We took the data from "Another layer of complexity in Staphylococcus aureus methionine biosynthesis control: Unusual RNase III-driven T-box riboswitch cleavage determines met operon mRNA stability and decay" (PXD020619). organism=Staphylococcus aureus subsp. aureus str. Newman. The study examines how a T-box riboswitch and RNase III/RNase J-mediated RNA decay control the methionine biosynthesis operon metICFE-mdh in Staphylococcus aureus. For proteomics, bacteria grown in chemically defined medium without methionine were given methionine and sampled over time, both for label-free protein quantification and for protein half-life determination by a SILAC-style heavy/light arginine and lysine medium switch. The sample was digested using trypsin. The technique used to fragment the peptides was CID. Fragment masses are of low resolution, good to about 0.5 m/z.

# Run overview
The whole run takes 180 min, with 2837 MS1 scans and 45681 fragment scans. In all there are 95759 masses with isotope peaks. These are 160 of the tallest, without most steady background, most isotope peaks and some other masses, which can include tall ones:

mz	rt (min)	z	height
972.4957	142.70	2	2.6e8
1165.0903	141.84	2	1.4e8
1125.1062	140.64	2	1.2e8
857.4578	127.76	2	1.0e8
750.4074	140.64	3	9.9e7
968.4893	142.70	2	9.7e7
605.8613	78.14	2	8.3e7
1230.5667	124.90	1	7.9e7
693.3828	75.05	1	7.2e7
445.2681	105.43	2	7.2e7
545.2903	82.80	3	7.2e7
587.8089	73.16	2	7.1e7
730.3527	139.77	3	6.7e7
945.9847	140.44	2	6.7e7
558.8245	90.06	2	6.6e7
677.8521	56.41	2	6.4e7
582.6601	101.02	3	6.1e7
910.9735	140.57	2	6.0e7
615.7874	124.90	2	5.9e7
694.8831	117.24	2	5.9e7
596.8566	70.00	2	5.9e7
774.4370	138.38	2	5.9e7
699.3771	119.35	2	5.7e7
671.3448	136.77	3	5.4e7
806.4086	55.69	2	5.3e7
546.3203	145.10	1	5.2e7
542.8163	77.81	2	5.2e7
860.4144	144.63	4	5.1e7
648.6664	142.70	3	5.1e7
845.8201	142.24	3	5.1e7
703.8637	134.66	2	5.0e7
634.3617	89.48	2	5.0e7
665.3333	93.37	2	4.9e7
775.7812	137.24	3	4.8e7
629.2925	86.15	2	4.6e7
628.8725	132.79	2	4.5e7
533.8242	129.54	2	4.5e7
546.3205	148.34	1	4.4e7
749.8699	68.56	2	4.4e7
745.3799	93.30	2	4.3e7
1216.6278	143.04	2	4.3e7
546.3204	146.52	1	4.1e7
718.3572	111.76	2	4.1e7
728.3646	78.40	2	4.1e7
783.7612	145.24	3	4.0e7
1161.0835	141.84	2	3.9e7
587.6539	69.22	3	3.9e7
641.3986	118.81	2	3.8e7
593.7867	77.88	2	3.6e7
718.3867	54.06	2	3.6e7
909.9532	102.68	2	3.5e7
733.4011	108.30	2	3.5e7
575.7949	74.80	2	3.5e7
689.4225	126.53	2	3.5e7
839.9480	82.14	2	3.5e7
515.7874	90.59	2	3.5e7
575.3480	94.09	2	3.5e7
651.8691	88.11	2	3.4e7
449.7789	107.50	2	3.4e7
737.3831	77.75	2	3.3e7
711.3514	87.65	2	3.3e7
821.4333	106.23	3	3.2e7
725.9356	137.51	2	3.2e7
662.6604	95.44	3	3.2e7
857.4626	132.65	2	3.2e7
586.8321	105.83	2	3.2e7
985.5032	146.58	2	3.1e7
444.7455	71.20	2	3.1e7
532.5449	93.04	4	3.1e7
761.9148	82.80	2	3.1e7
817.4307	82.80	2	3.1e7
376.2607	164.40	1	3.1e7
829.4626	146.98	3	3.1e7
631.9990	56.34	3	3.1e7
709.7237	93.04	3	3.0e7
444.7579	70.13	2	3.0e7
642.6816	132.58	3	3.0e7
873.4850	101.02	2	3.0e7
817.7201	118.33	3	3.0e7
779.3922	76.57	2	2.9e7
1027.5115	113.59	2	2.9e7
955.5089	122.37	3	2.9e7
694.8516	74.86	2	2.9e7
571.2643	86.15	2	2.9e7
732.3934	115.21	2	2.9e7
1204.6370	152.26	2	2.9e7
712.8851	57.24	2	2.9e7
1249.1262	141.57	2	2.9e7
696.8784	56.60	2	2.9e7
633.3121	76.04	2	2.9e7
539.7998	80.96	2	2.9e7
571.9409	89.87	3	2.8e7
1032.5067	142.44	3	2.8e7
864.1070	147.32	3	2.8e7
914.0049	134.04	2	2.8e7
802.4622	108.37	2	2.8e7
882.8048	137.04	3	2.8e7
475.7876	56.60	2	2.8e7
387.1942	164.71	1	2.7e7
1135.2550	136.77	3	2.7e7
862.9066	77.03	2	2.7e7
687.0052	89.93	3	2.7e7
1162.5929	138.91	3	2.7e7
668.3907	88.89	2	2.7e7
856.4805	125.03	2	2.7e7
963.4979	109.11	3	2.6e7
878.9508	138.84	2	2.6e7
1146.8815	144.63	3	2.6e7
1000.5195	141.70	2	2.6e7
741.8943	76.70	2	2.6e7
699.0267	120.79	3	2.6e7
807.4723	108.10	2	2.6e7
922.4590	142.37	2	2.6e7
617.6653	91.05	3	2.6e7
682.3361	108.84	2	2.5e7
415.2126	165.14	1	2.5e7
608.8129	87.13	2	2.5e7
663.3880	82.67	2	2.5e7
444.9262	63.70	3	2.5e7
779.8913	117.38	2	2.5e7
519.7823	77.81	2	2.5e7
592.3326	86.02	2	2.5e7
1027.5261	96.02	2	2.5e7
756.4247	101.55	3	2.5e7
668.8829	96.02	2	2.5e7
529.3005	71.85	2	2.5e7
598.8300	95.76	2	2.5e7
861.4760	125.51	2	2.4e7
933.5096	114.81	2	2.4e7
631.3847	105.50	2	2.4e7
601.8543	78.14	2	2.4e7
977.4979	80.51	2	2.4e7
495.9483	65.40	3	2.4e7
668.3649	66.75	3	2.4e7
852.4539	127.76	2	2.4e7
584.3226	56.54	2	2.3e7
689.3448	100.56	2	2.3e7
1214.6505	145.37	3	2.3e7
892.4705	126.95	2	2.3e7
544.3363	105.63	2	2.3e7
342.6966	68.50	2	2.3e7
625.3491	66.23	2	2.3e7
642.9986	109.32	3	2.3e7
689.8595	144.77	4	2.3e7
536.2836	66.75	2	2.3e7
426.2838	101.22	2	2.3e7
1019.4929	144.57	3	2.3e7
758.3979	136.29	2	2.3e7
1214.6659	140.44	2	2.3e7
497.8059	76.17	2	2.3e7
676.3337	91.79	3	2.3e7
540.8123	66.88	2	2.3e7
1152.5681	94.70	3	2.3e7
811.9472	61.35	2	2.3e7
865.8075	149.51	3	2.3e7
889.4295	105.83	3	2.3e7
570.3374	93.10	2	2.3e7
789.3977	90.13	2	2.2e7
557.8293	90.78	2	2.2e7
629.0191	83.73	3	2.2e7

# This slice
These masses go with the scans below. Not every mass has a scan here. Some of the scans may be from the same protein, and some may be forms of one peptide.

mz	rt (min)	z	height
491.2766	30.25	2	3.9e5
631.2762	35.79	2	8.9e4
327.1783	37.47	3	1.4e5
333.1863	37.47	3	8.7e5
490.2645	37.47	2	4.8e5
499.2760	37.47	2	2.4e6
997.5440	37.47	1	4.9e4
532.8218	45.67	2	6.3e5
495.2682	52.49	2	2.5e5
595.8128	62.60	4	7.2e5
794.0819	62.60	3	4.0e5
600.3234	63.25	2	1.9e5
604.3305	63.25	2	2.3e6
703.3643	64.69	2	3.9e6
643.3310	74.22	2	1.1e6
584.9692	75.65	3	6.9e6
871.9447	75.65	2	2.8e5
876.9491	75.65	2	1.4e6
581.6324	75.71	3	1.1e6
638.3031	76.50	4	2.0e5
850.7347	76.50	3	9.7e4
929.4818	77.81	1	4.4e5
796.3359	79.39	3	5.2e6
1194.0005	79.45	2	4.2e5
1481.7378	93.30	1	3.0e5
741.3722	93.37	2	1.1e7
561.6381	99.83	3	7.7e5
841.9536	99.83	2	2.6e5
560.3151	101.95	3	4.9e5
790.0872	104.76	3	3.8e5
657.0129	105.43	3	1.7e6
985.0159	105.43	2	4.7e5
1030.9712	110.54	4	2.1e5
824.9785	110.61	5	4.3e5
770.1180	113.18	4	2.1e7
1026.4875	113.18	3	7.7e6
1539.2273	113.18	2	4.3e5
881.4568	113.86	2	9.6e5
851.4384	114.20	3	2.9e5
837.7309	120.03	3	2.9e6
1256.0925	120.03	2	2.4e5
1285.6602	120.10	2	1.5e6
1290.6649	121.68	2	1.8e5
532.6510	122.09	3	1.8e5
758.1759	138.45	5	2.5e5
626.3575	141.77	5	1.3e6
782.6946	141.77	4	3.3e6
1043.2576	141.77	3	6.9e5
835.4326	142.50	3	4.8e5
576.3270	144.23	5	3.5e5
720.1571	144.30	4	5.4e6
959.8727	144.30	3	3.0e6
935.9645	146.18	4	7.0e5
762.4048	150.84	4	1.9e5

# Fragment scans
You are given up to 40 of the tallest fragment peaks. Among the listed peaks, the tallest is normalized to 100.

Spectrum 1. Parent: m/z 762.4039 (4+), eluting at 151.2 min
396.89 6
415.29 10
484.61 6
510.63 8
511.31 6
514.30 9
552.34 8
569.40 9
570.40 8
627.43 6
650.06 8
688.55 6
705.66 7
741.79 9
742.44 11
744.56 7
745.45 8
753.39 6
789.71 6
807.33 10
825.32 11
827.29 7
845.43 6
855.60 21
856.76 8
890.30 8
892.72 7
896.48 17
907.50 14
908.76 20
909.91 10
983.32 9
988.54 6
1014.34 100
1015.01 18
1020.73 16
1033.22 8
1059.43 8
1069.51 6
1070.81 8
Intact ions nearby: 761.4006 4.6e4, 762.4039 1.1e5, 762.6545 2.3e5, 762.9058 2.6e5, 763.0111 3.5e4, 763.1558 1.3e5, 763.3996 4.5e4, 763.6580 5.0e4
Ranked matches:
* LQANAAPIQLPIGAEDEFEAIIDLVEMK(+8.01): 0.90
From: Elongation factor G (fusA, P68790)
Labelled peaks:
415.29  y3
514.30  y4
552.34  b6-NH3
569.40  b6
627.43  y5
742.44  y6
744.56  b15++
855.60  y7
856.76  y7 13C
907.50  b9
1014.34  y18++
1020.73  b10
1070.81  y19++

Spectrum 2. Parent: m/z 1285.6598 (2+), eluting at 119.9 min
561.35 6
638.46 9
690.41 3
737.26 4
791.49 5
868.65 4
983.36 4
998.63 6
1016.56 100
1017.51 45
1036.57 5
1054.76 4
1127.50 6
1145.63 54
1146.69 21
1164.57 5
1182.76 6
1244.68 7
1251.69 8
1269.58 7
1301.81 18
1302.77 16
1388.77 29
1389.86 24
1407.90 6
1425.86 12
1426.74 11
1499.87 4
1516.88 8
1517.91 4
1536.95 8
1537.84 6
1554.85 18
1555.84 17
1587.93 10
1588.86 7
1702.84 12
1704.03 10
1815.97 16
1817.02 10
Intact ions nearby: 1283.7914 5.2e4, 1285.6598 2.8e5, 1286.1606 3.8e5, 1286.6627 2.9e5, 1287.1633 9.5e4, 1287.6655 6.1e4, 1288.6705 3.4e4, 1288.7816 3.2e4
Ranked matches:
* VLDGAVTVLDAQSGVEPQTETVWR: 0.99
From: Elongation factor G (fusA, P68790)
Labelled peaks:
561.35  y4
638.46  b7-H2O
690.41  y5
791.49  y6
868.65  b9
998.63  y8-H2O
1016.56  y8
1017.51  y8 13C
1036.57  b11-H2O
1054.76  b11
1127.50  y9-H2O
1145.63  y9
1146.69  y9 13C
1164.57  b12-H2O
1182.76  b12
1244.68  y10
1251.69  b13-H2O
1301.81  y11
1302.77  y11 13C
1388.77  y12
1389.86  y12 13C
1407.90  b15-H2O
1425.86  b15
1426.74  b15 13C
1499.87  y13-NH3
1516.88  y13
1517.91  y13 13C
1536.95  b16-H2O
1554.85  b16
1555.84  b16 13C
1587.93  y14
1588.86  y14 13C
1702.84  y15
1704.03  y15 13C
1815.97  y16
1817.02  y16 13C

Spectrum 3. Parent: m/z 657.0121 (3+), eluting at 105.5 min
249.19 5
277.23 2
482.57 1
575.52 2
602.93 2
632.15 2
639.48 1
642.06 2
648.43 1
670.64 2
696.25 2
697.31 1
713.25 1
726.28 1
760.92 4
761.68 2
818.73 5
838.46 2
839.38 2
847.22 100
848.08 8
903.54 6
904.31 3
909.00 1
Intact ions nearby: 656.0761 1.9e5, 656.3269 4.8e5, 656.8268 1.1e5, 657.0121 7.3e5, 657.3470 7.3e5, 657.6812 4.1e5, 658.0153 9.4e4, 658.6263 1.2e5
Ranked matches:
* YLGDEEISVSELK(+8.01)EAIR(+10.01): 0.99
From: Elongation factor G (fusA, P68790)
Labelled peaks:
249.19  a2
277.23  b2
575.52  y10++
632.15  y11++
696.25  y12++
760.92  y13++
818.73  y14++
847.22  y15++
903.54  y16++

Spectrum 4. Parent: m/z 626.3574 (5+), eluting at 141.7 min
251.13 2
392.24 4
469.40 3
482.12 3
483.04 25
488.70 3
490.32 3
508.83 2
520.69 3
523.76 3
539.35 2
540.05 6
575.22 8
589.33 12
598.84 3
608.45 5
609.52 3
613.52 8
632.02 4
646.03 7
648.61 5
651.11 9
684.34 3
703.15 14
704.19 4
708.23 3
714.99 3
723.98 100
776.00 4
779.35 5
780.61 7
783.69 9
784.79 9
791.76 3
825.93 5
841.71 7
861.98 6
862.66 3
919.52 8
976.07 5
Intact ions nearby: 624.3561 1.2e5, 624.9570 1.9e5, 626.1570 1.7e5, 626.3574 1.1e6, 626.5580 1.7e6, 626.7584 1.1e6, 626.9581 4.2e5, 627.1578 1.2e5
Ranked matches:
* NK(+8.01)GVQLMLDAVIDYLPSPLDVK(+8.01)PIIGHR(+10.01): 0.90
From: Elongation factor G (fusA, P68790)
Labelled peaks:
251.13  b2
575.22  y15+++
589.33  b11++
651.11  y17+++
703.15  b13++
723.98  y13++
779.35  b7
780.61  y14++
783.69  y21+++
784.79  b14++
861.98  y15++

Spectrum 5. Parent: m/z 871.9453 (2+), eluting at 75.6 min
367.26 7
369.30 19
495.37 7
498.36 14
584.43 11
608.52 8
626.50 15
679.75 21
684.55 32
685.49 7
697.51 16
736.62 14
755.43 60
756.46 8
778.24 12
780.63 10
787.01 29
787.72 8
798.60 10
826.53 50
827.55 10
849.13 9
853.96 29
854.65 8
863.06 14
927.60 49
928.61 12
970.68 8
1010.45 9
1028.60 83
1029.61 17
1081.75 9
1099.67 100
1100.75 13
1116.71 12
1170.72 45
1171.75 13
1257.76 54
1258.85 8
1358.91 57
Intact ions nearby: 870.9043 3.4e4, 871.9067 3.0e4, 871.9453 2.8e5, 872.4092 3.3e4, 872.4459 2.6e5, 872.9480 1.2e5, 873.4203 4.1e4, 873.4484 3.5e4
Ranked matches:
* GITITSAATTAAWEGHR: 0.99
From: Elongation factor G (fusA, P68790)
Labelled peaks:
367.26  b4-H2O
369.30  y3
498.36  y4
626.50  b7-H2O
684.55  y5
685.49  y5 13C
697.51  b8-H2O
736.62  y14++
755.43  y6
756.46  y6 13C
778.24  y15-H2O++
787.01  y15++
798.60  b9-H2O
826.53  y7
827.55  y7 13C
863.06  parent-H2O++
927.60  y8
928.61  y8 13C
970.68  b11-H2O
1028.60  y9
1029.61  y9 13C
1081.75  y10-H2O
1099.67  y10
1100.75  y10 13C
1170.72  y11
1171.75  y11 13C
1257.76  y12
1258.85  y12 13C
1358.91  y13

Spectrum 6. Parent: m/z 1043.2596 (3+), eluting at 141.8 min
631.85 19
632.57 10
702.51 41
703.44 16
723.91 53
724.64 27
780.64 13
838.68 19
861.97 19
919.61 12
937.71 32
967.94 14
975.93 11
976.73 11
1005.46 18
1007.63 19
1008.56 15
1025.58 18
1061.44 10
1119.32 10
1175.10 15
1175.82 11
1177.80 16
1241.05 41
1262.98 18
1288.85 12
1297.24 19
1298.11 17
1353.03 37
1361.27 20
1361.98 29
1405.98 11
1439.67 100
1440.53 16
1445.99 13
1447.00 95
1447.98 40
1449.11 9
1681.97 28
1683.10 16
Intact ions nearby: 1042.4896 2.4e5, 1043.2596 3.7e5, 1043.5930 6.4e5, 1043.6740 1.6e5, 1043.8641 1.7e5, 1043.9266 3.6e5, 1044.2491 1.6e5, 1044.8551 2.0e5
Same neutral mass as scan 4, at another charge and at about the same time. Shared peaks include scan 4's y13++, y14++ and y15++.
Ranked matches:
* NK(+8.01)GVQLMLDAVIDYLPSPLDVK(+8.01)PIIGHR(+10.01): 0.99
From: Elongation factor G (fusA, P68790)
Labelled peaks:
702.51  y6
703.44  y6 13C
723.91  y13++
780.64  y14++
838.68  y7
861.97  y15++
919.61  y16++ or y8-H2O
937.71  y8
1005.46  y27+++
1007.63  b9
1008.56  b9 13C
1025.58  y18++
1061.44  y19++
1175.10  y21++
1177.80  b11
1241.05  y22++
1262.98  y11
1297.24  y23++
1361.27  y24++
1405.98  b13
1439.67  y26++
1447.00  y13
1447.98  y13 13C
1681.97  b15
1683.10  b15 13C

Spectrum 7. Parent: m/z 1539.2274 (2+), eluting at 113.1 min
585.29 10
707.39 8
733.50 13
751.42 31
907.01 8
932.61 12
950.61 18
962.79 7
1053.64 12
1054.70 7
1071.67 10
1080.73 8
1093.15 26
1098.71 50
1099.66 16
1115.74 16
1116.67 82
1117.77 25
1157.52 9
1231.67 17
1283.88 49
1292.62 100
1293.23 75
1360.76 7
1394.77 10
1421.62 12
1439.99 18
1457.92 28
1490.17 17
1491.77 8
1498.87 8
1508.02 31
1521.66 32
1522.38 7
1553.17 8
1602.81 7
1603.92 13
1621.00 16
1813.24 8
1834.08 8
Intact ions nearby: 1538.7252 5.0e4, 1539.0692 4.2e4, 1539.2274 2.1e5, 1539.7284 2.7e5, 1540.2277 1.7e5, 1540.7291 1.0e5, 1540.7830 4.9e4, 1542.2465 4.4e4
Ranked matches:
* YTNDLGTEIEEIEIPEDHLDR(+10.01)AEEAR(+10.01): 0.90
From: Elongation factor G (fusA, P68790)
Labelled peaks:
585.29  y5
733.50  y6-H2O
751.42  y6
907.01  y15++
1098.71  y9-H2O
1116.67  y9
1117.77  y9 13C
1157.52  y19++
1231.67  y10
1283.88  y22-H2O++
1292.62  y22++
1457.92  y12 or y25++
1508.02  b13
1602.81  b14-H2O
1603.92  b14-NH3
1621.00  b14
1813.24  y15

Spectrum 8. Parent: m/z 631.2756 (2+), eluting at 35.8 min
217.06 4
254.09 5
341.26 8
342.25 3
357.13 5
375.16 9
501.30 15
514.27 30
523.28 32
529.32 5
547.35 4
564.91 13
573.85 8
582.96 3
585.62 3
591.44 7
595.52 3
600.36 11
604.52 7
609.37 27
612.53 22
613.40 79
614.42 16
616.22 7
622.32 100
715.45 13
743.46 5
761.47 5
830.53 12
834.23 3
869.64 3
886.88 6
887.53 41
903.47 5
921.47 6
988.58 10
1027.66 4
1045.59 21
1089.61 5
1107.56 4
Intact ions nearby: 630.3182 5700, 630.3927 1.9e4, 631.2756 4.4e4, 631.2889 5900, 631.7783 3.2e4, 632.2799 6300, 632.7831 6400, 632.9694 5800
Ranked matches:
* DTGTGDTLC(+57.02)GEK(+8.01): 0.99
From: Elongation factor G (fusA, P68790)
Labelled peaks:
217.06  b2
341.26  y3
357.13  b4-H2O
375.16  b4
501.30  y4
514.27  y10-H2O++
523.28  y10++
529.32  b6-H2O
547.35  b6
564.91  y11-H2O++
573.85  y11++
614.42  y5
622.32  parent-H2O++
715.45  y6
743.46  b8-H2O
761.47  b8
830.53  y7
869.64  y8-H2O
887.53  y8
903.47  b9-H2O
921.47  b9
988.58  y9
1027.66  y10-H2O
1045.59  y10
1089.61  b11-H2O
1107.56  b11

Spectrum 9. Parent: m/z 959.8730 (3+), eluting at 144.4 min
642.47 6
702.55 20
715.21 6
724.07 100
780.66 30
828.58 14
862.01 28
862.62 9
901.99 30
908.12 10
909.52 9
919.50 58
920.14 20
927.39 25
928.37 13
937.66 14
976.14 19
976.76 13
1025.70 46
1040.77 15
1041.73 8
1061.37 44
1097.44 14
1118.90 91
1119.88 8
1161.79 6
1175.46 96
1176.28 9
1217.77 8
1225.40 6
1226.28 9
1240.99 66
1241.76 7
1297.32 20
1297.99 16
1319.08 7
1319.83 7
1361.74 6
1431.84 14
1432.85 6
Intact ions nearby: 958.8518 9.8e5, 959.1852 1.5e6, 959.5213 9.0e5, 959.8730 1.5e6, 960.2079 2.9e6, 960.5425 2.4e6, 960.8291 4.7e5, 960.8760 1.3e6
Compared with scan 4, this peptide measures about 250.15 Da lighter. The peaks in common include scan 4's y13++, y14++ and y15++.
Ranked matches:
* GVQLMLDAVIDYLPSPLDVK(+8.01)PIIGHR(+10.01): 0.99
From: Elongation factor G (fusA, P68790)
Labelled peaks:
642.47  b6
702.55  y6
715.21  y13-H2O++
724.07  y13++
780.66  y14++
828.58  b8
862.01  y15++
908.12  y24+++
909.52  b9-H2O
919.50  y16++
937.66  y8
976.14  y17++
1025.70  y18++
1040.77  b10
1041.73  b10 13C
1061.37  y19++
1118.90  y20++
1175.46  y21++
1240.99  y22++
1297.32  y23++
1361.74  y24++
1431.84  b13
1432.85  b13 13C

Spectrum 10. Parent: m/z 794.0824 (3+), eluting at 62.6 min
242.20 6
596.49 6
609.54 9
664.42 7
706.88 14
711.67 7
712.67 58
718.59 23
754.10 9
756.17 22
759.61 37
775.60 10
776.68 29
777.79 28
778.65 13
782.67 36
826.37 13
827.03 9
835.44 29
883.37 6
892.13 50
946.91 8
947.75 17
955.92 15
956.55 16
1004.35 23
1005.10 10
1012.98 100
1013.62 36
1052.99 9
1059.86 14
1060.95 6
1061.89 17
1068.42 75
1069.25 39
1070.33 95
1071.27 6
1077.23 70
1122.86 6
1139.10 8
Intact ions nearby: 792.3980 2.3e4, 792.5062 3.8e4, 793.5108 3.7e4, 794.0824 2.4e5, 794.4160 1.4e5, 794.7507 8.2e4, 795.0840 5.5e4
Ranked matches:
* NLQNQIDNLK(+8.01)QQEQNK(+8.01)ADSK(+8.01): 0.90
From: Uncharacterized protein (NWMN_2332, A0A0H3KAC7)
Labelled peaks:
242.20  y2
596.49  y10++
664.42  y11++
718.59  y18+++
756.17  y19+++
826.37  b7
835.44  y14++
892.13  y15++
946.91  y16-H2O++
955.92  y16++
1012.98  y17++ or b17++
1070.33  b18++
1077.23  y18++

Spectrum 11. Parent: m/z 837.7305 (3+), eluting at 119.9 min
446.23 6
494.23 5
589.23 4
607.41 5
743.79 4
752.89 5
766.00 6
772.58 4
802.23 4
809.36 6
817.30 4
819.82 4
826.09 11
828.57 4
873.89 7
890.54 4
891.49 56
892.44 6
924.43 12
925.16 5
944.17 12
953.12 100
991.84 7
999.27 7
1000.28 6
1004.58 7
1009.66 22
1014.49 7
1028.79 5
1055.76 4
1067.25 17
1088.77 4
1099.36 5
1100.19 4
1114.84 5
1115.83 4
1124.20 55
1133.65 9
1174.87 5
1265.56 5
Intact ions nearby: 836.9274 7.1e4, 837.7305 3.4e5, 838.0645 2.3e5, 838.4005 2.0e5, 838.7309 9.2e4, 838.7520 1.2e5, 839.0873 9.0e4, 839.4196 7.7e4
Ranked matches:
* YTNDLGTEIEEIEIPEDHLDR(+10.01): 0.99
From: Elongation factor G (fusA, P68790)
Labelled peaks:
446.23  y7++
494.23  b4
589.23  b5-H2O
607.41  b5
752.89  y12++
873.89  y14++
891.49  y7
892.44  y7 13C
944.17  y16-H2O++
953.12  y16++
1004.58  y8
1009.66  y17++
1067.25  y18++
1124.20  y19++
1133.65  y9
1265.56  b11

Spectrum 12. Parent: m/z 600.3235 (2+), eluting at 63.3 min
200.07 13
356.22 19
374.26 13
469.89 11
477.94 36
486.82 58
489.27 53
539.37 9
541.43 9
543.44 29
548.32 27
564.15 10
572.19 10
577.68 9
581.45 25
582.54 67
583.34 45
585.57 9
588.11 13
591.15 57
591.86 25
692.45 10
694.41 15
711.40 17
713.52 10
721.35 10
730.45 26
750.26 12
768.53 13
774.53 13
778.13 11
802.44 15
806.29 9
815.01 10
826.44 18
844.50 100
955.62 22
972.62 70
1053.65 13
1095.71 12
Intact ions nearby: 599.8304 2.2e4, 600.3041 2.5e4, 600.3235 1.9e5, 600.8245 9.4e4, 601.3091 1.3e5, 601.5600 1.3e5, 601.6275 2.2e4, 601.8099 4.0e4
Ranked matches:
* NLQNQIDNLK: 0.99
From: Uncharacterized protein (NWMN_2332, A0A0H3KAC7)
Labelled peaks:
200.07  a2
356.22  b3
374.26  y3
477.94  y8-H2O++
486.82  y8++
489.27  y4
543.44  y9++
591.15  parent-H2O++
694.41  b6-NH3
711.40  b6
730.45  y6
826.44  b7
844.50  y7
972.62  y8
1053.65  b9

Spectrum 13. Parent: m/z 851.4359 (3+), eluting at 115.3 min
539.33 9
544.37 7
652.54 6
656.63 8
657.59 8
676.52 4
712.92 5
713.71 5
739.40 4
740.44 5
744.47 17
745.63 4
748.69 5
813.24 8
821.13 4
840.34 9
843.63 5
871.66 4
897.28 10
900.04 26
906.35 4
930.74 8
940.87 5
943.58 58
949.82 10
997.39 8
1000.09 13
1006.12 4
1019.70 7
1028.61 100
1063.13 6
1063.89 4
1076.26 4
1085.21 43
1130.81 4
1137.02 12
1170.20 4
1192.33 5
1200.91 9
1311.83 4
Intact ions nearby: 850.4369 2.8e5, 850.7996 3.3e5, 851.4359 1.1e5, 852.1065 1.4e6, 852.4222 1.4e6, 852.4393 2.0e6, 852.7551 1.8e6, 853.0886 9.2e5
Ranked matches: no peptide assigned

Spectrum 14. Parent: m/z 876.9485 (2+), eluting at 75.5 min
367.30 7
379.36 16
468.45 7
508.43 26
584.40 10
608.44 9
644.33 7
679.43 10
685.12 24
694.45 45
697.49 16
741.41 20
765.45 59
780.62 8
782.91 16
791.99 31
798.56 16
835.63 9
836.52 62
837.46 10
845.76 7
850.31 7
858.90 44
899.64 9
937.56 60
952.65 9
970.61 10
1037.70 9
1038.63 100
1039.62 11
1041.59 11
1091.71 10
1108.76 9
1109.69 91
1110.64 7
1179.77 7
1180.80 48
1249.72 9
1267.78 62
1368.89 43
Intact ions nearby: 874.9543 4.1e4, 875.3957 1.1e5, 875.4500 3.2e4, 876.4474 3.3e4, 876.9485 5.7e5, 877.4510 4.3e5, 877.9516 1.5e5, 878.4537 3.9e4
Against scan 5, the neutral mass is about 10.01 Da heavier. Shifted by that mass: that scan's y3 to 379.36, y4 to 508.43, y5 to 694.45, y6 to 765.45, y7 to 836.52.
Ranked matches:
* GITITSAATTAAWEGHR(+10.01): 0.99
From: Elongation factor G (fusA, P68790)
Labelled peaks:
367.30  b4-H2O
379.36  y3
468.45  b5-H2O
508.43  y4
644.33  b7
685.12  y13++
694.45  y5
697.49  b8-H2O
741.41  y14++
765.45  y6
791.99  y15++
798.56  b9-H2O
836.52  y7
837.46  y7 13C
899.64  b10-H2O
937.56  y8
970.61  b11-H2O
1038.63  y9
1039.62  y9 13C
1091.71  y10-H2O
1109.69  y10
1110.64  y10 13C
1180.80  y11
1249.72  y12-H2O
1267.78  y12
1368.89  y13

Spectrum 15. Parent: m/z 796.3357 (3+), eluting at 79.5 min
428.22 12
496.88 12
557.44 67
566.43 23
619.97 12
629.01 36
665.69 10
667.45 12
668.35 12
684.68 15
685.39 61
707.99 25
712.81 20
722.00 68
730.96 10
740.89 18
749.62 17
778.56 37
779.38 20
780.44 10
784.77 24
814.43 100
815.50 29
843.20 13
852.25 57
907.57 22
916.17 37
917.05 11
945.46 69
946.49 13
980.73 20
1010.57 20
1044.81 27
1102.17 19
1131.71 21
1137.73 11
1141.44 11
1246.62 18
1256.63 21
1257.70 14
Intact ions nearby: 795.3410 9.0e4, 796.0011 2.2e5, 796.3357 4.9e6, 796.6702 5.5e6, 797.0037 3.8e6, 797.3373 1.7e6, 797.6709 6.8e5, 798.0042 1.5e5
Ranked matches:
* IGETHEGASQMDWMEQEQDR(+10.01): 0.99
From: Elongation factor G (fusA, P68790)
Labelled peaks:
428.22  y3
496.88  b10-H2O++
557.44  y4
566.43  y8++
619.97  b12-H2O++
629.01  b12++
667.45  b6
685.39  y5
722.00  b13++
778.56  b14-H2O++
814.43  y6
815.50  y6 13C
852.25  b15++
916.17  b16++
945.46  y7
946.49  y7 13C
980.73  b17++
1010.57  b10
1044.81  y17++ or b18++
1102.17  b19++
1131.71  y8
1137.73  y19++
1246.62  y9
1256.63  b12
1257.70  b12 13C

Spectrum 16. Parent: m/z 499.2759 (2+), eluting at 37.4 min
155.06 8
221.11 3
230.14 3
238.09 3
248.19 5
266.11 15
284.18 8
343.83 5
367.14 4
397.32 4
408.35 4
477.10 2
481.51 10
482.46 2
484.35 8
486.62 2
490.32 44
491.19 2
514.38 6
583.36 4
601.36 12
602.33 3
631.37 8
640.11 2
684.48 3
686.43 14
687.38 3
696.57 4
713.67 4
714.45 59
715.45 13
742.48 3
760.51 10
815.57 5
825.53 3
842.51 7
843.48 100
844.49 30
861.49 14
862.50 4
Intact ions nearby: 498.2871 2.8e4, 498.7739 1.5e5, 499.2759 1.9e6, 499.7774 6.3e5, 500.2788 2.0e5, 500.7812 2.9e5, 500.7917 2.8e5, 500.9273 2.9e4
Ranked matches:
* AR(+10.01)EFSLEK(+8.01): 0.99
From: Elongation factor G (fusA, P68790)
Labelled peaks:
155.06  y1
221.11  b2-NH3
238.09  b2
284.18  y2
367.14  b3
397.32  y3
484.35  y4
490.32  parent-H2O++
514.38  b4
583.36  b5-H2O
601.36  b5
602.33  b5 13C
631.37  y5
686.43  a6
696.57  b6-H2O
714.45  b6
715.45  b6 13C
742.48  y6-H2O
760.51  y6
815.57  a7
825.53  b7-H2O
843.48  b7
844.49  b7 13C

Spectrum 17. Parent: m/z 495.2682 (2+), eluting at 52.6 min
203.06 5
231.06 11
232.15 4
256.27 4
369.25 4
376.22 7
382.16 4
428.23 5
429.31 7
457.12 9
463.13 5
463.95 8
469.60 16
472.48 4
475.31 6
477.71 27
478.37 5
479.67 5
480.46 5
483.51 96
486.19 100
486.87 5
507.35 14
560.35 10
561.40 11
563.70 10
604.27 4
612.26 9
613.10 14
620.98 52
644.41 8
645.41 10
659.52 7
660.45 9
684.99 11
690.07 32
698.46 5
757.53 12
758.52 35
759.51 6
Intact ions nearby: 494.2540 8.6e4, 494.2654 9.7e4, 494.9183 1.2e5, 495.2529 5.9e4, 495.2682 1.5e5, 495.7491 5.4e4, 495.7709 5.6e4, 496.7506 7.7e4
Ranked matches: unknown

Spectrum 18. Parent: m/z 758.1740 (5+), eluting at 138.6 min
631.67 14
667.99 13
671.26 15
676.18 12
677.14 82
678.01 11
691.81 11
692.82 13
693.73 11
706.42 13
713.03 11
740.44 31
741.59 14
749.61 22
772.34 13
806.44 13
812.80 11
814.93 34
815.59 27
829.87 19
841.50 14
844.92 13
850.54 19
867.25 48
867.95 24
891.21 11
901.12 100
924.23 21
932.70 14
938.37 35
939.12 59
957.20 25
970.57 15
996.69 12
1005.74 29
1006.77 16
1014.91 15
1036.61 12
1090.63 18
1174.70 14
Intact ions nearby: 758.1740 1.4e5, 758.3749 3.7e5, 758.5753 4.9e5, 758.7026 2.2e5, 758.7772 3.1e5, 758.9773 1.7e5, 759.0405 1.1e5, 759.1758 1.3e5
Ranked matches: no peptide assigned

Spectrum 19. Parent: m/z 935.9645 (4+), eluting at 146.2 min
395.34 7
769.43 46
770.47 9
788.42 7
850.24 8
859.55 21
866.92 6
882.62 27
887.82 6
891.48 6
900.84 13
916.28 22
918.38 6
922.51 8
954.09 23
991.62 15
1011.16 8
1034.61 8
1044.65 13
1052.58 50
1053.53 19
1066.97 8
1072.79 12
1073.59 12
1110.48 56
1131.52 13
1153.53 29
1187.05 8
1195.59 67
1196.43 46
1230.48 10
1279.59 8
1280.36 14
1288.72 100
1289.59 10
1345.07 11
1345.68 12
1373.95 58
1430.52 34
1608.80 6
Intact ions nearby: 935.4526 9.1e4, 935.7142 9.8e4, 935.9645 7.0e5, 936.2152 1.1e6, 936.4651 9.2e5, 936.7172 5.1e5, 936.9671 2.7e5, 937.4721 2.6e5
Ranked matches:
* FIEDIDHVNPDEVR(+10.01)VEDIDEWIGLLDQLEEK(+8.01): 0.90
From: Uncharacterized protein (NWMN_1768, A0A0H3KDM7)
Labelled peaks:
395.34  y3-H2O
769.43  y6
770.47  y6 13C
859.55  b21+++
882.62  y7
916.28  b23+++
954.09  b24+++
991.62  b25+++
1034.61  y9-H2O
1052.58  y9
1053.53  y9 13C
1072.79  b27+++
1110.48  b28+++
1131.52  b19++
1153.53  b29+++
1187.05  b20-NH3++ or b20-H2O++
1195.59  b20++
1279.59  b21-H2O++
1288.72  b21++
1345.07  b22++
1373.95  b23++
1430.52  b24++

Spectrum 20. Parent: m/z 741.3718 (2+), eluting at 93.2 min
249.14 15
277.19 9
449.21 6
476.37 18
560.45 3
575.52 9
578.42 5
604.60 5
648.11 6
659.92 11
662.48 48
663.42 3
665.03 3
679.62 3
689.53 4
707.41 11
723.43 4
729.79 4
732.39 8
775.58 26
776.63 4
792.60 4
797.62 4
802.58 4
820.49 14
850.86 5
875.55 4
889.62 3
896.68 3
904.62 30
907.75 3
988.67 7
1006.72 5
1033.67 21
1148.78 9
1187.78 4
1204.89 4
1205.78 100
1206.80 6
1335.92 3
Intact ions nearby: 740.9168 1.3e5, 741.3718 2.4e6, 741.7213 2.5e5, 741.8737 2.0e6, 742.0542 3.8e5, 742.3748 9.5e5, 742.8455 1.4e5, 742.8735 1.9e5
Ranked matches:
* YLGDEEISVSELK: 0.99
From: Elongation factor G (fusA, P68790)
Labelled peaks:
249.14  a2
277.19  b2
449.21  b4
476.37  y4
560.45  b5-H2O
575.52  y5
578.42  b5
659.92  y12++
662.48  y6
663.42  y6 13C
689.53  b6-H2O
707.41  b6
732.39  parent-H2O++
775.58  y7
776.63  y7 13C
802.58  b7-H2O
820.49  b7
889.62  b8-H2O
904.62  y8
988.67  b9-H2O
1006.72  b9
1033.67  y9
1148.78  y10
1187.78  y11-H2O
1205.78  y11
1206.80  y11 13C
1335.92  b12

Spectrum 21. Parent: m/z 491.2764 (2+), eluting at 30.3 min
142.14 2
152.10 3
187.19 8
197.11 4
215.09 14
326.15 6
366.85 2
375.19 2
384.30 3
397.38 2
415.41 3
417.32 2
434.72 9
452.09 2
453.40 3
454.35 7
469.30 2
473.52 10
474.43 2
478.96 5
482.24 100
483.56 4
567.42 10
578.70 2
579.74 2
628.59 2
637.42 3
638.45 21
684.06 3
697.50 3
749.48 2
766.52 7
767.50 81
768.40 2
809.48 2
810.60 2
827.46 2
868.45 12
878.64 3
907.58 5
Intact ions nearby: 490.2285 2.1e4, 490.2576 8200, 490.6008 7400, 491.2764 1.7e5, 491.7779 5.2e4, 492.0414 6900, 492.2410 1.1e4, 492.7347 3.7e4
Ranked matches:
* LTEANNALK(+8.01): 0.99
From: Uncharacterized protein (NWMN_2332, A0A0H3KAC7)
Labelled peaks:
187.19  a2
197.11  b2-H2O
215.09  b2
326.15  b3-H2O
384.30  y7++
397.38  b4-H2O
415.41  b4
434.72  y8++
453.40  y4
482.24  parent-H2O++
567.42  y5
638.45  y6
697.50  b7-NH3
749.48  y7-H2O
767.50  y7
768.40  y7 13C
809.48  b8-H2O
810.60  b8-NH3
827.46  b8
868.45  y8

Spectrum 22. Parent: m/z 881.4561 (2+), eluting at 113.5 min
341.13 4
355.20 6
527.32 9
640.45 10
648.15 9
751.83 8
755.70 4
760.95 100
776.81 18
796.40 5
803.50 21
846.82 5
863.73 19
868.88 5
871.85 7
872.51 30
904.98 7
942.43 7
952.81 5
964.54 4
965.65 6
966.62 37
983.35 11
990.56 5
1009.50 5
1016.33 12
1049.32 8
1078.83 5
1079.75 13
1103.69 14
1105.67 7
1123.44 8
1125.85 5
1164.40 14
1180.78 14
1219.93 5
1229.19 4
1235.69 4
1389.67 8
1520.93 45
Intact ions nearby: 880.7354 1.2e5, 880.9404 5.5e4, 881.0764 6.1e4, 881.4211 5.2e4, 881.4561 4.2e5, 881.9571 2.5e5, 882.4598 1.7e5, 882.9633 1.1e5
Ranked matches:
* QLPNETIYYLGDIGR(+10.01): 0.99
From: Glutamate racemase (murI, A6QG53)
Labelled peaks:
355.20  y3
527.32  y5
640.45  y6
760.95  y13++
796.40  b7
803.50  y7
872.51  parent-H2O++
942.43  b8-NH3
966.62  y8
1079.75  y9
1105.67  b9-NH3
1180.78  y10
1235.69  b10
1389.67  b12-H2O
1520.93  y13

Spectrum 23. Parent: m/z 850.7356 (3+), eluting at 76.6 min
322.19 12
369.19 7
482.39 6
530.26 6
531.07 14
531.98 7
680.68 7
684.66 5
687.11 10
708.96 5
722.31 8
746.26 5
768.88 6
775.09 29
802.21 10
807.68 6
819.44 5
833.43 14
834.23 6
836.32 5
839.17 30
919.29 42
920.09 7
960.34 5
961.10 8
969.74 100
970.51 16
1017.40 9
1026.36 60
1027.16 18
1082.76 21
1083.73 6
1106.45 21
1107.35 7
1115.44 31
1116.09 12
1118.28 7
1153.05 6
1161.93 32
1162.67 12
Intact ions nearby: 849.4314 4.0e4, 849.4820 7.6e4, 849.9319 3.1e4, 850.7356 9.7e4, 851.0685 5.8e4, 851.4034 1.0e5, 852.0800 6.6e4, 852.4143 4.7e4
Ranked matches:
* EVSALLTFSNEHASYTEHPDHR(+10.01): 0.90
From: Glutamate racemase (murI, A6QG53)
Labelled peaks:
322.19  y2
369.19  b4-H2O
482.39  b5-H2O
680.68  y11++
684.66  y17+++
722.31  y18+++
775.09  y20+++
833.43  a8
836.32  y14-H2O++
919.29  y15++
969.74  y16++
1017.40  y17-H2O++ or y17-NH3++
1026.36  y17++
1082.76  y18++
1106.45  b20-NH3++ or b20-H2O++
1115.44  b20++
1118.28  y19++
1161.93  y20++

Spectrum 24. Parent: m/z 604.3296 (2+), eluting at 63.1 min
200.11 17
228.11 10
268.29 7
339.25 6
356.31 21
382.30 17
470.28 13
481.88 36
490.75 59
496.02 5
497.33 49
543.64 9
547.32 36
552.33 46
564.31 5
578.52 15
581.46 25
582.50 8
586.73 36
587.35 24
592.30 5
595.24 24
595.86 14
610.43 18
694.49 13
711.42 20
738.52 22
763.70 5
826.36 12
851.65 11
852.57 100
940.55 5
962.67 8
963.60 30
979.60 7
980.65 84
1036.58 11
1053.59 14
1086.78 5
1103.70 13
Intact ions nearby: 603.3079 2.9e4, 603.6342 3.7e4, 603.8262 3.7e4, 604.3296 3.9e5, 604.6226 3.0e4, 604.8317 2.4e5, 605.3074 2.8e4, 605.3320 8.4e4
Relative to scan 12, this peptide measures about 8.01 Da heavier. Shared peaks include that scan's b3, b6, b7 and b9. Moved by the same mass: scan 12's y3 to 382.30, y4 to 497.33, y6 to 738.52, y7 to 852.57, y8 to 980.65.
Ranked matches:
* NLQNQIDNLK(+8.01): 0.99
From: Uncharacterized protein (NWMN_2332, A0A0H3KAC7)
Labelled peaks:
200.11  a2
228.11  b2
268.29  y2
339.25  b3-NH3
356.31  b3
382.30  y3
470.28  b4
481.88  y8-H2O++
490.75  y8++
497.33  y4
547.32  y9++
592.30  y5-H2O
595.24  parent-H2O++
610.43  y5
694.49  b6-NH3
711.42  b6
738.52  y6
826.36  b7
852.57  y7
940.55  b8
962.67  y8-H2O
963.60  y8-NH3
980.65  y8
1036.58  b9-NH3
1053.59  b9

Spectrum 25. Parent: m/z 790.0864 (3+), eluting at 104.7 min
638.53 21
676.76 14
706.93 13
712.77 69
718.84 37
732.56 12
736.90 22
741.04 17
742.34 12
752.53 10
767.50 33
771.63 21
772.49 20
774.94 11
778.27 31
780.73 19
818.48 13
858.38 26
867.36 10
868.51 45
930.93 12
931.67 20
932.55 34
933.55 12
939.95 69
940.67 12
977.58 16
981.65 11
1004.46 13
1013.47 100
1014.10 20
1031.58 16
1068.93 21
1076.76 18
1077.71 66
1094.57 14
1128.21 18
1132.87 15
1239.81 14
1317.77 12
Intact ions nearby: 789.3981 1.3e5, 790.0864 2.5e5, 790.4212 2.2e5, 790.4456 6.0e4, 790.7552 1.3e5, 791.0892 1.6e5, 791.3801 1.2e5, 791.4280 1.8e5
Against scan 21, the neutral mass is about 1386.70 Da heavier. Shared peaks include scan 21's y6, y7 and y8. Shifted by that mass, divided by the ion's charge: scan 21's y7++ to 1077.71 (y18++ here), y8++ to 1128.21 (y19++ here).
Ranked matches:
* LTQFYQDQINK(+8.01)LTEANNALK(+8.01): 0.99
From: Uncharacterized protein (NWMN_2332, A0A0H3KAC7)
Labelled peaks:
638.53  y6
718.84  y18+++
736.90  y13++
767.50  y7
858.38  y15++
868.51  y8
939.95  y16++
981.65  y9
1013.47  y17++
1077.71  y18++
1128.21  y19++

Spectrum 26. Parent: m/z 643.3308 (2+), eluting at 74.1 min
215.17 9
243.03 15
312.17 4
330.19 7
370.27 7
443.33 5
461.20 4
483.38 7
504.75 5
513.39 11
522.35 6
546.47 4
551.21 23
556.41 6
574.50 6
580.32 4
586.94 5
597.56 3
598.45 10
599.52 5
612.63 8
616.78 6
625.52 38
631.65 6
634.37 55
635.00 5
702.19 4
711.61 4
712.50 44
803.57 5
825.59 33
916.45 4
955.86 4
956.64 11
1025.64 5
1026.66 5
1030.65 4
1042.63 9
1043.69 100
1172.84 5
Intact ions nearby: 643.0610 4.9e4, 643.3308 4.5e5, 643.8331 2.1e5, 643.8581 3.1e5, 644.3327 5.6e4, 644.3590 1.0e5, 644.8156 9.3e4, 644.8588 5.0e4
Ranked matches:
* IESMLNDINTK(+8.01): 0.99
From: Uncharacterized protein (NWMN_2332, A0A0H3KAC7)
Labelled peaks:
215.17  a2
312.17  b3-H2O
330.19  b3
370.27  y3
443.33  b4-H2O
461.20  b4
483.38  y4
513.39  y9-H2O++
522.35  y9++
546.47  a5
556.41  b5-H2O
574.50  b5
586.94  y10++
598.45  y5
599.52  y5 13C
634.37  parent-H2O++
712.50  y6
803.57  b7
825.59  y7
916.45  b8
956.64  y8
1025.64  y9-H2O
1030.65  b9
1043.69  y9

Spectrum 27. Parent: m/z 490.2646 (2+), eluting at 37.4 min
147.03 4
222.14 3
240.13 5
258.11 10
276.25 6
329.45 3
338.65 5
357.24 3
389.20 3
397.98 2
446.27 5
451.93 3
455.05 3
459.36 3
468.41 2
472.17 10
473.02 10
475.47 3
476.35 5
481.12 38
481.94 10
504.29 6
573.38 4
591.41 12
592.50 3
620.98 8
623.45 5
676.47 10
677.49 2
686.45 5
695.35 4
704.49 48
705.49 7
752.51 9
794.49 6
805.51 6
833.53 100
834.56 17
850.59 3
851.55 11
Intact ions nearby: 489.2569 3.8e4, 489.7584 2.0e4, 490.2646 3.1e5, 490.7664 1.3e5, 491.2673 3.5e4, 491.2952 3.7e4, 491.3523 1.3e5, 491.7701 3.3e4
Ranked matches:
* AREFSLEK: 0.99
From: Elongation factor G (fusA, P68790)
Labelled peaks:
276.25  y2
357.24  b3
389.20  y3
459.36  y4-NH3
481.12  parent-H2O++
504.29  b4
573.38  b5-H2O
591.41  b5
592.50  b5 13C
623.45  y5
676.47  a6
686.45  b6-H2O
704.49  b6
705.49  b6 13C
752.51  y6
805.51  a7
833.53  b7
834.56  b7 13C

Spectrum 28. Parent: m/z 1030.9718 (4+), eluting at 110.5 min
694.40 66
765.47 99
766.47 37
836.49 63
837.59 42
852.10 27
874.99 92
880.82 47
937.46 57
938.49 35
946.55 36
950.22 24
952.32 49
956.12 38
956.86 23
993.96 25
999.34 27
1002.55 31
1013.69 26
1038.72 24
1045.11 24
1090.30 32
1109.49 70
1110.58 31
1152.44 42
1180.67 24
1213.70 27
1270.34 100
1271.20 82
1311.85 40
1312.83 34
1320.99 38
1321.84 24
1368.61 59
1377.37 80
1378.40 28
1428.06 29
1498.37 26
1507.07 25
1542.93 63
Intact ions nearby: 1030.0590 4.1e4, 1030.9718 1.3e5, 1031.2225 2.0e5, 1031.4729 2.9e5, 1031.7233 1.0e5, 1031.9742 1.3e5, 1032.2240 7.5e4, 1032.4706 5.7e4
Against scan 14, the neutral mass is about 2367.98 Da heavier. Recurring here: that scan's y5, y6, y7, y8, y9, y10, y11 and y13.
Ranked matches:
* IGETHEGASQMDWMEQEQDR(+10.01)GITITSAATTAAWEGHR(+10.01): 0.90
From: Elongation factor G (fusA, P68790)
Labelled peaks:
694.40  y5
765.47  y6
766.47  y6 13C
836.49  y7
837.59  y7 13C
852.10  b15++
880.82  b23+++
937.46  y8
938.49  y8 13C
952.32  b25+++
956.12  y25+++
1038.72  y9
1109.49  y10
1110.58  y10 13C
1152.44  y31+++
1180.67  y11
1213.70  b21++
1270.34  b22++
1320.99  b23++
1368.61  y13
1377.37  b24++
1428.06  b25++
1507.07  b27++

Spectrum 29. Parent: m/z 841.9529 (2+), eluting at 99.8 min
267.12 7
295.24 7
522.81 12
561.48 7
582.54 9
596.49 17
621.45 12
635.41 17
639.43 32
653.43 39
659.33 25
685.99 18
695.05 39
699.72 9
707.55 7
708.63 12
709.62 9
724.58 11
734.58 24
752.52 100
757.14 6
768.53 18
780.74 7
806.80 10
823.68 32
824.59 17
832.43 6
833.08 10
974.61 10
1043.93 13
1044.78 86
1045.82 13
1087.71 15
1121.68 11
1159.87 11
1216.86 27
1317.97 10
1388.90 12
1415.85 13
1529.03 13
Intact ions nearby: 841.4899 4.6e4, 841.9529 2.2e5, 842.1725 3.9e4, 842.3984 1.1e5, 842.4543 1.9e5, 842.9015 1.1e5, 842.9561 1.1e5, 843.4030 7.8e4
Ranked matches:
* FFATGDPTHITNIIK(+8.01): 0.99
From: Glutamate racemase (murI, A6QG53)
Labelled peaks:
267.12  a2
295.24  b2
596.49  y5
621.45  b6-H2O
639.43  b6
685.99  y13-H2O++
695.05  y13++
708.63  b13++
709.62  y6
768.53  y14++
833.08  parent-H2O++
974.61  b9
1044.78  y9
1045.82  y9 13C
1087.71  b10
1159.87  y10
1216.86  y11
1317.97  y12
1388.90  y13
1415.85  b13
1529.03  b14

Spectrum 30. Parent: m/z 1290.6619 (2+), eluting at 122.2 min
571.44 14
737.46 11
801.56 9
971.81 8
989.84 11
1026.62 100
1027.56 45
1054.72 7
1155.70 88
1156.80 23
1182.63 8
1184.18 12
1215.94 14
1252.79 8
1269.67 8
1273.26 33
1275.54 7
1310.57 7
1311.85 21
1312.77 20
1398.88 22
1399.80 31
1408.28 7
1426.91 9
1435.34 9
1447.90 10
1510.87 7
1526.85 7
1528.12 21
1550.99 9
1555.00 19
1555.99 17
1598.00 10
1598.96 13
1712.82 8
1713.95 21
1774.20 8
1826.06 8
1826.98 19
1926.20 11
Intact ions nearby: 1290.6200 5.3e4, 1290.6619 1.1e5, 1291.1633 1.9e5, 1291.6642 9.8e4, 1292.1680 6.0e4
Relative to scan 2, the neutral mass is about 10.00 Da heavier. Shared peaks include scan 2's b11 and b16. Moved by the same mass: scan 2's y4 to 571.44, y6 to 801.56, y8 to 1026.62, y9 to 1155.70, y11 to 1311.85.
Ranked matches:
* VLDGAVTVLDAQSGVEPQTETVWR(+10.01): 0.90
From: Elongation factor G (fusA, P68790)
Labelled peaks:
571.44  y4
737.46  b8-H2O
801.56  y6
1026.62  y8
1027.56  y8 13C
1054.72  b11
1155.70  y9
1156.80  y9 13C
1252.79  b13-NH3
1269.67  b13
1311.85  y11
1312.77  y11 13C
1398.88  y12
1526.85  y13
1555.00  b16
1555.99  b16 13C
1598.00  y14
1598.96  y14 13C
1712.82  y15
1826.06  y16

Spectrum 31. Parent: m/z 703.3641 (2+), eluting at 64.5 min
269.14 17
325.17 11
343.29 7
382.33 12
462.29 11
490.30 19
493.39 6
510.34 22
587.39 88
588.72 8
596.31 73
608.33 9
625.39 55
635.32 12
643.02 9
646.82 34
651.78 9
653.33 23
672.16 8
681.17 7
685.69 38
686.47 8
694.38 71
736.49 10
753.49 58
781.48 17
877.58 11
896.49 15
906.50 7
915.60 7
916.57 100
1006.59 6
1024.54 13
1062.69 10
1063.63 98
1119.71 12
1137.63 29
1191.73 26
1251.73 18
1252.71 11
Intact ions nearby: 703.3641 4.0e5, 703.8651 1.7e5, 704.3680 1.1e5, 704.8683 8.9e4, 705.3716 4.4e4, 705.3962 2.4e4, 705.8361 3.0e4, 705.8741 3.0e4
Ranked matches:
* LTQFYQDQINK(+8.01): 0.99
From: Uncharacterized protein (NWMN_2332, A0A0H3KAC7)
Labelled peaks:
269.14  y2
325.17  b3-H2O
343.29  b3
382.33  y3
462.29  a4
490.30  b4
493.39  y4-NH3
510.34  y4
587.39  y9-H2O++
596.31  y9++
608.33  y5-NH3
625.39  y5
635.32  b5-H2O
646.82  y10++
653.33  b5
694.38  parent-H2O++
736.49  y6-NH3
753.49  y6
781.48  b6
896.49  b7
916.57  y7
1006.59  b8-H2O
1024.54  b8
1063.63  y8
1119.71  b9-H2O
1137.63  b9
1191.73  y9
1251.73  b10
1252.71  b10 13C

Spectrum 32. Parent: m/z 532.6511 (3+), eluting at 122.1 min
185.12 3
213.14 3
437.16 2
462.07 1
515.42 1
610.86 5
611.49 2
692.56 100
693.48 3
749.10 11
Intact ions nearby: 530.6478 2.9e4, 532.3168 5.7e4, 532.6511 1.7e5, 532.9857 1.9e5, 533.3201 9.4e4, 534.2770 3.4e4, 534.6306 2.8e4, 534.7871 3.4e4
Ranked matches:
* VLYFAEIK(+8.01)DILQK(+8.01): 0.90
From: Molybdopterin synthase sulfur carrier subunit (moaD, Q7A441)
Labelled peaks:
185.12  a2
213.14  b2
610.86  y10++
692.56  y11++
749.10  y12++

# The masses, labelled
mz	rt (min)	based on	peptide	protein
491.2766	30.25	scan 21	LTEANNALK(+8.01)	Uncharacterized protein (A0A0H3KAC7)
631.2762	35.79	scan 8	DTGTGDTLC(+57.02)GEK(+8.01)	fusA
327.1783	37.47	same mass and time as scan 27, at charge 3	AREFSLEK	fusA
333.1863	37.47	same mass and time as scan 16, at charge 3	AR(+10.01)EFSLEK(+8.01)	fusA
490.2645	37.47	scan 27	AREFSLEK	fusA
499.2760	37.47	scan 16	AR(+10.01)EFSLEK(+8.01)	fusA
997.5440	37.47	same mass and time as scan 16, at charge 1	AR(+10.01)EFSLEK(+8.01)	fusA
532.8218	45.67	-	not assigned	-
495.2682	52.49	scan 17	not assigned	-
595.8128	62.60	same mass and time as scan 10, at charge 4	NLQNQIDNLK(+8.01)QQEQNK(+8.01)ADSK(+8.01)	Uncharacterized protein (A0A0H3KAC7)
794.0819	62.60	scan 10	NLQNQIDNLK(+8.01)QQEQNK(+8.01)ADSK(+8.01)	Uncharacterized protein (A0A0H3KAC7)
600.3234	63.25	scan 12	NLQNQIDNLK	Uncharacterized protein (A0A0H3KAC7)
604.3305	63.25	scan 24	NLQNQIDNLK(+8.01)	Uncharacterized protein (A0A0H3KAC7)
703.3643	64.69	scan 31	LTQFYQDQINK(+8.01)	Uncharacterized protein (A0A0H3KAC7)
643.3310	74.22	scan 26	IESMLNDINTK(+8.01)	Uncharacterized protein (A0A0H3KAC7)
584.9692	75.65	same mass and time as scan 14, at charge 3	GITITSAATTAAWEGHR(+10.01)	fusA
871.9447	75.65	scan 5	GITITSAATTAAWEGHR	fusA
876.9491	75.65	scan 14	GITITSAATTAAWEGHR(+10.01)	fusA
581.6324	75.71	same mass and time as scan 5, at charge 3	GITITSAATTAAWEGHR	fusA
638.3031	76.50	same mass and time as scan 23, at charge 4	EVSALLTFSNEHASYTEHPDHR(+10.01)	murI
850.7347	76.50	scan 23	EVSALLTFSNEHASYTEHPDHR(+10.01)	murI
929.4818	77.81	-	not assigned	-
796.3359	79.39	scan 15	IGETHEGASQMDWMEQEQDR(+10.01)	fusA
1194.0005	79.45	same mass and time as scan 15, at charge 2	IGETHEGASQMDWMEQEQDR(+10.01)	fusA
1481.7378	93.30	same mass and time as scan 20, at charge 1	YLGDEEISVSELK	fusA
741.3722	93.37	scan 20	YLGDEEISVSELK	fusA
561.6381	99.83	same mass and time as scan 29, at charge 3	FFATGDPTHITNIIK(+8.01)	murI
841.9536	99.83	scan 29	FFATGDPTHITNIIK(+8.01)	murI
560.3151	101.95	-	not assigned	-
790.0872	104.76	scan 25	LTQFYQDQINK(+8.01)LTEANNALK(+8.01)	Uncharacterized protein (A0A0H3KAC7)
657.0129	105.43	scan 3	YLGDEEISVSELK(+8.01)EAIR(+10.01)	fusA
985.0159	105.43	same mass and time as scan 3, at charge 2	YLGDEEISVSELK(+8.01)EAIR(+10.01)	fusA
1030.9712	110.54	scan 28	IGETHEGASQMDWMEQEQDR(+10.01)GITITSAATTAAWEGHR(+10.01)	fusA
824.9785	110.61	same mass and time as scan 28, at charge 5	IGETHEGASQMDWMEQEQDR(+10.01)GITITSAATTAAWEGHR(+10.01)	fusA
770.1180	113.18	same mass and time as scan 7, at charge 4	YTNDLGTEIEEIEIPEDHLDR(+10.01)AEEAR(+10.01)	fusA
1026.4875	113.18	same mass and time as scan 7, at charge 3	YTNDLGTEIEEIEIPEDHLDR(+10.01)AEEAR(+10.01)	fusA
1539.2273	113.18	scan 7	YTNDLGTEIEEIEIPEDHLDR(+10.01)AEEAR(+10.01)	fusA
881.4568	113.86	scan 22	QLPNETIYYLGDIGR(+10.01)	murI
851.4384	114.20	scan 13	not assigned	-
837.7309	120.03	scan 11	YTNDLGTEIEEIEIPEDHLDR(+10.01)	fusA
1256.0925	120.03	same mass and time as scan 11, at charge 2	YTNDLGTEIEEIEIPEDHLDR(+10.01)	fusA
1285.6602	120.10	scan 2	VLDGAVTVLDAQSGVEPQTETVWR	fusA
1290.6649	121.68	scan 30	VLDGAVTVLDAQSGVEPQTETVWR(+10.01)	fusA
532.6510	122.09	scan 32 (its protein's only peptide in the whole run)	VLYFAEIK(+8.01)DILQK(+8.01)	moaD (rests on one peptide)
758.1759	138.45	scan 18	not assigned	-
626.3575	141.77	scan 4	NK(+8.01)GVQLMLDAVIDYLPSPLDVK(+8.01)PIIGHR(+10.01)	fusA
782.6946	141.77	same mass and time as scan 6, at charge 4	NK(+8.01)GVQLMLDAVIDYLPSPLDVK(+8.01)PIIGHR(+10.01)	fusA
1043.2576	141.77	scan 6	NK(+8.01)GVQLMLDAVIDYLPSPLDVK(+8.01)PIIGHR(+10.01)	fusA
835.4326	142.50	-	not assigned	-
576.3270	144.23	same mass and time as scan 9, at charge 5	GVQLMLDAVIDYLPSPLDVK(+8.01)PIIGHR(+10.01)	fusA
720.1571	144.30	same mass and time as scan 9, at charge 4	GVQLMLDAVIDYLPSPLDVK(+8.01)PIIGHR(+10.01)	fusA
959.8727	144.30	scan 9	GVQLMLDAVIDYLPSPLDVK(+8.01)PIIGHR(+10.01)	fusA
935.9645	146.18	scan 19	FIEDIDHVNPDEVR(+10.01)VEDIDEWIGLLDQLEEK(+8.01)	Uncharacterized protein (A0A0H3KDM7)
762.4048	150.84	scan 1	LQANAAPIQLPIGAEDEFEAIIDLVEMK(+8.01)	fusA

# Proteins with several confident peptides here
- Scans 1, 2, 3, 4, 5, 6, 7, 8, 9, 11, 14, 15, 16, 20, 27, 28 and 30: 13 peptides of Elongation factor G (fusA, P68790). These scans cover residues 2-9, 40-76, 98-121, 155-182, 186-211, 229-245, 264-291 and 382-393 of its 693 residues.
- Scans 10, 12, 21, 24, 25, 26 and 31: 6 peptides of Uncharacterized protein (NWMN_2332, A0A0H3KAC7). These scans cover residues 142-181 and 189-199 of its 219 residues.
- Scans 22, 23 and 29: 3 peptides of Glutamate racemase (murI, A6QG53). These scans cover residues 24-38 and 214-250 of its 266 residues.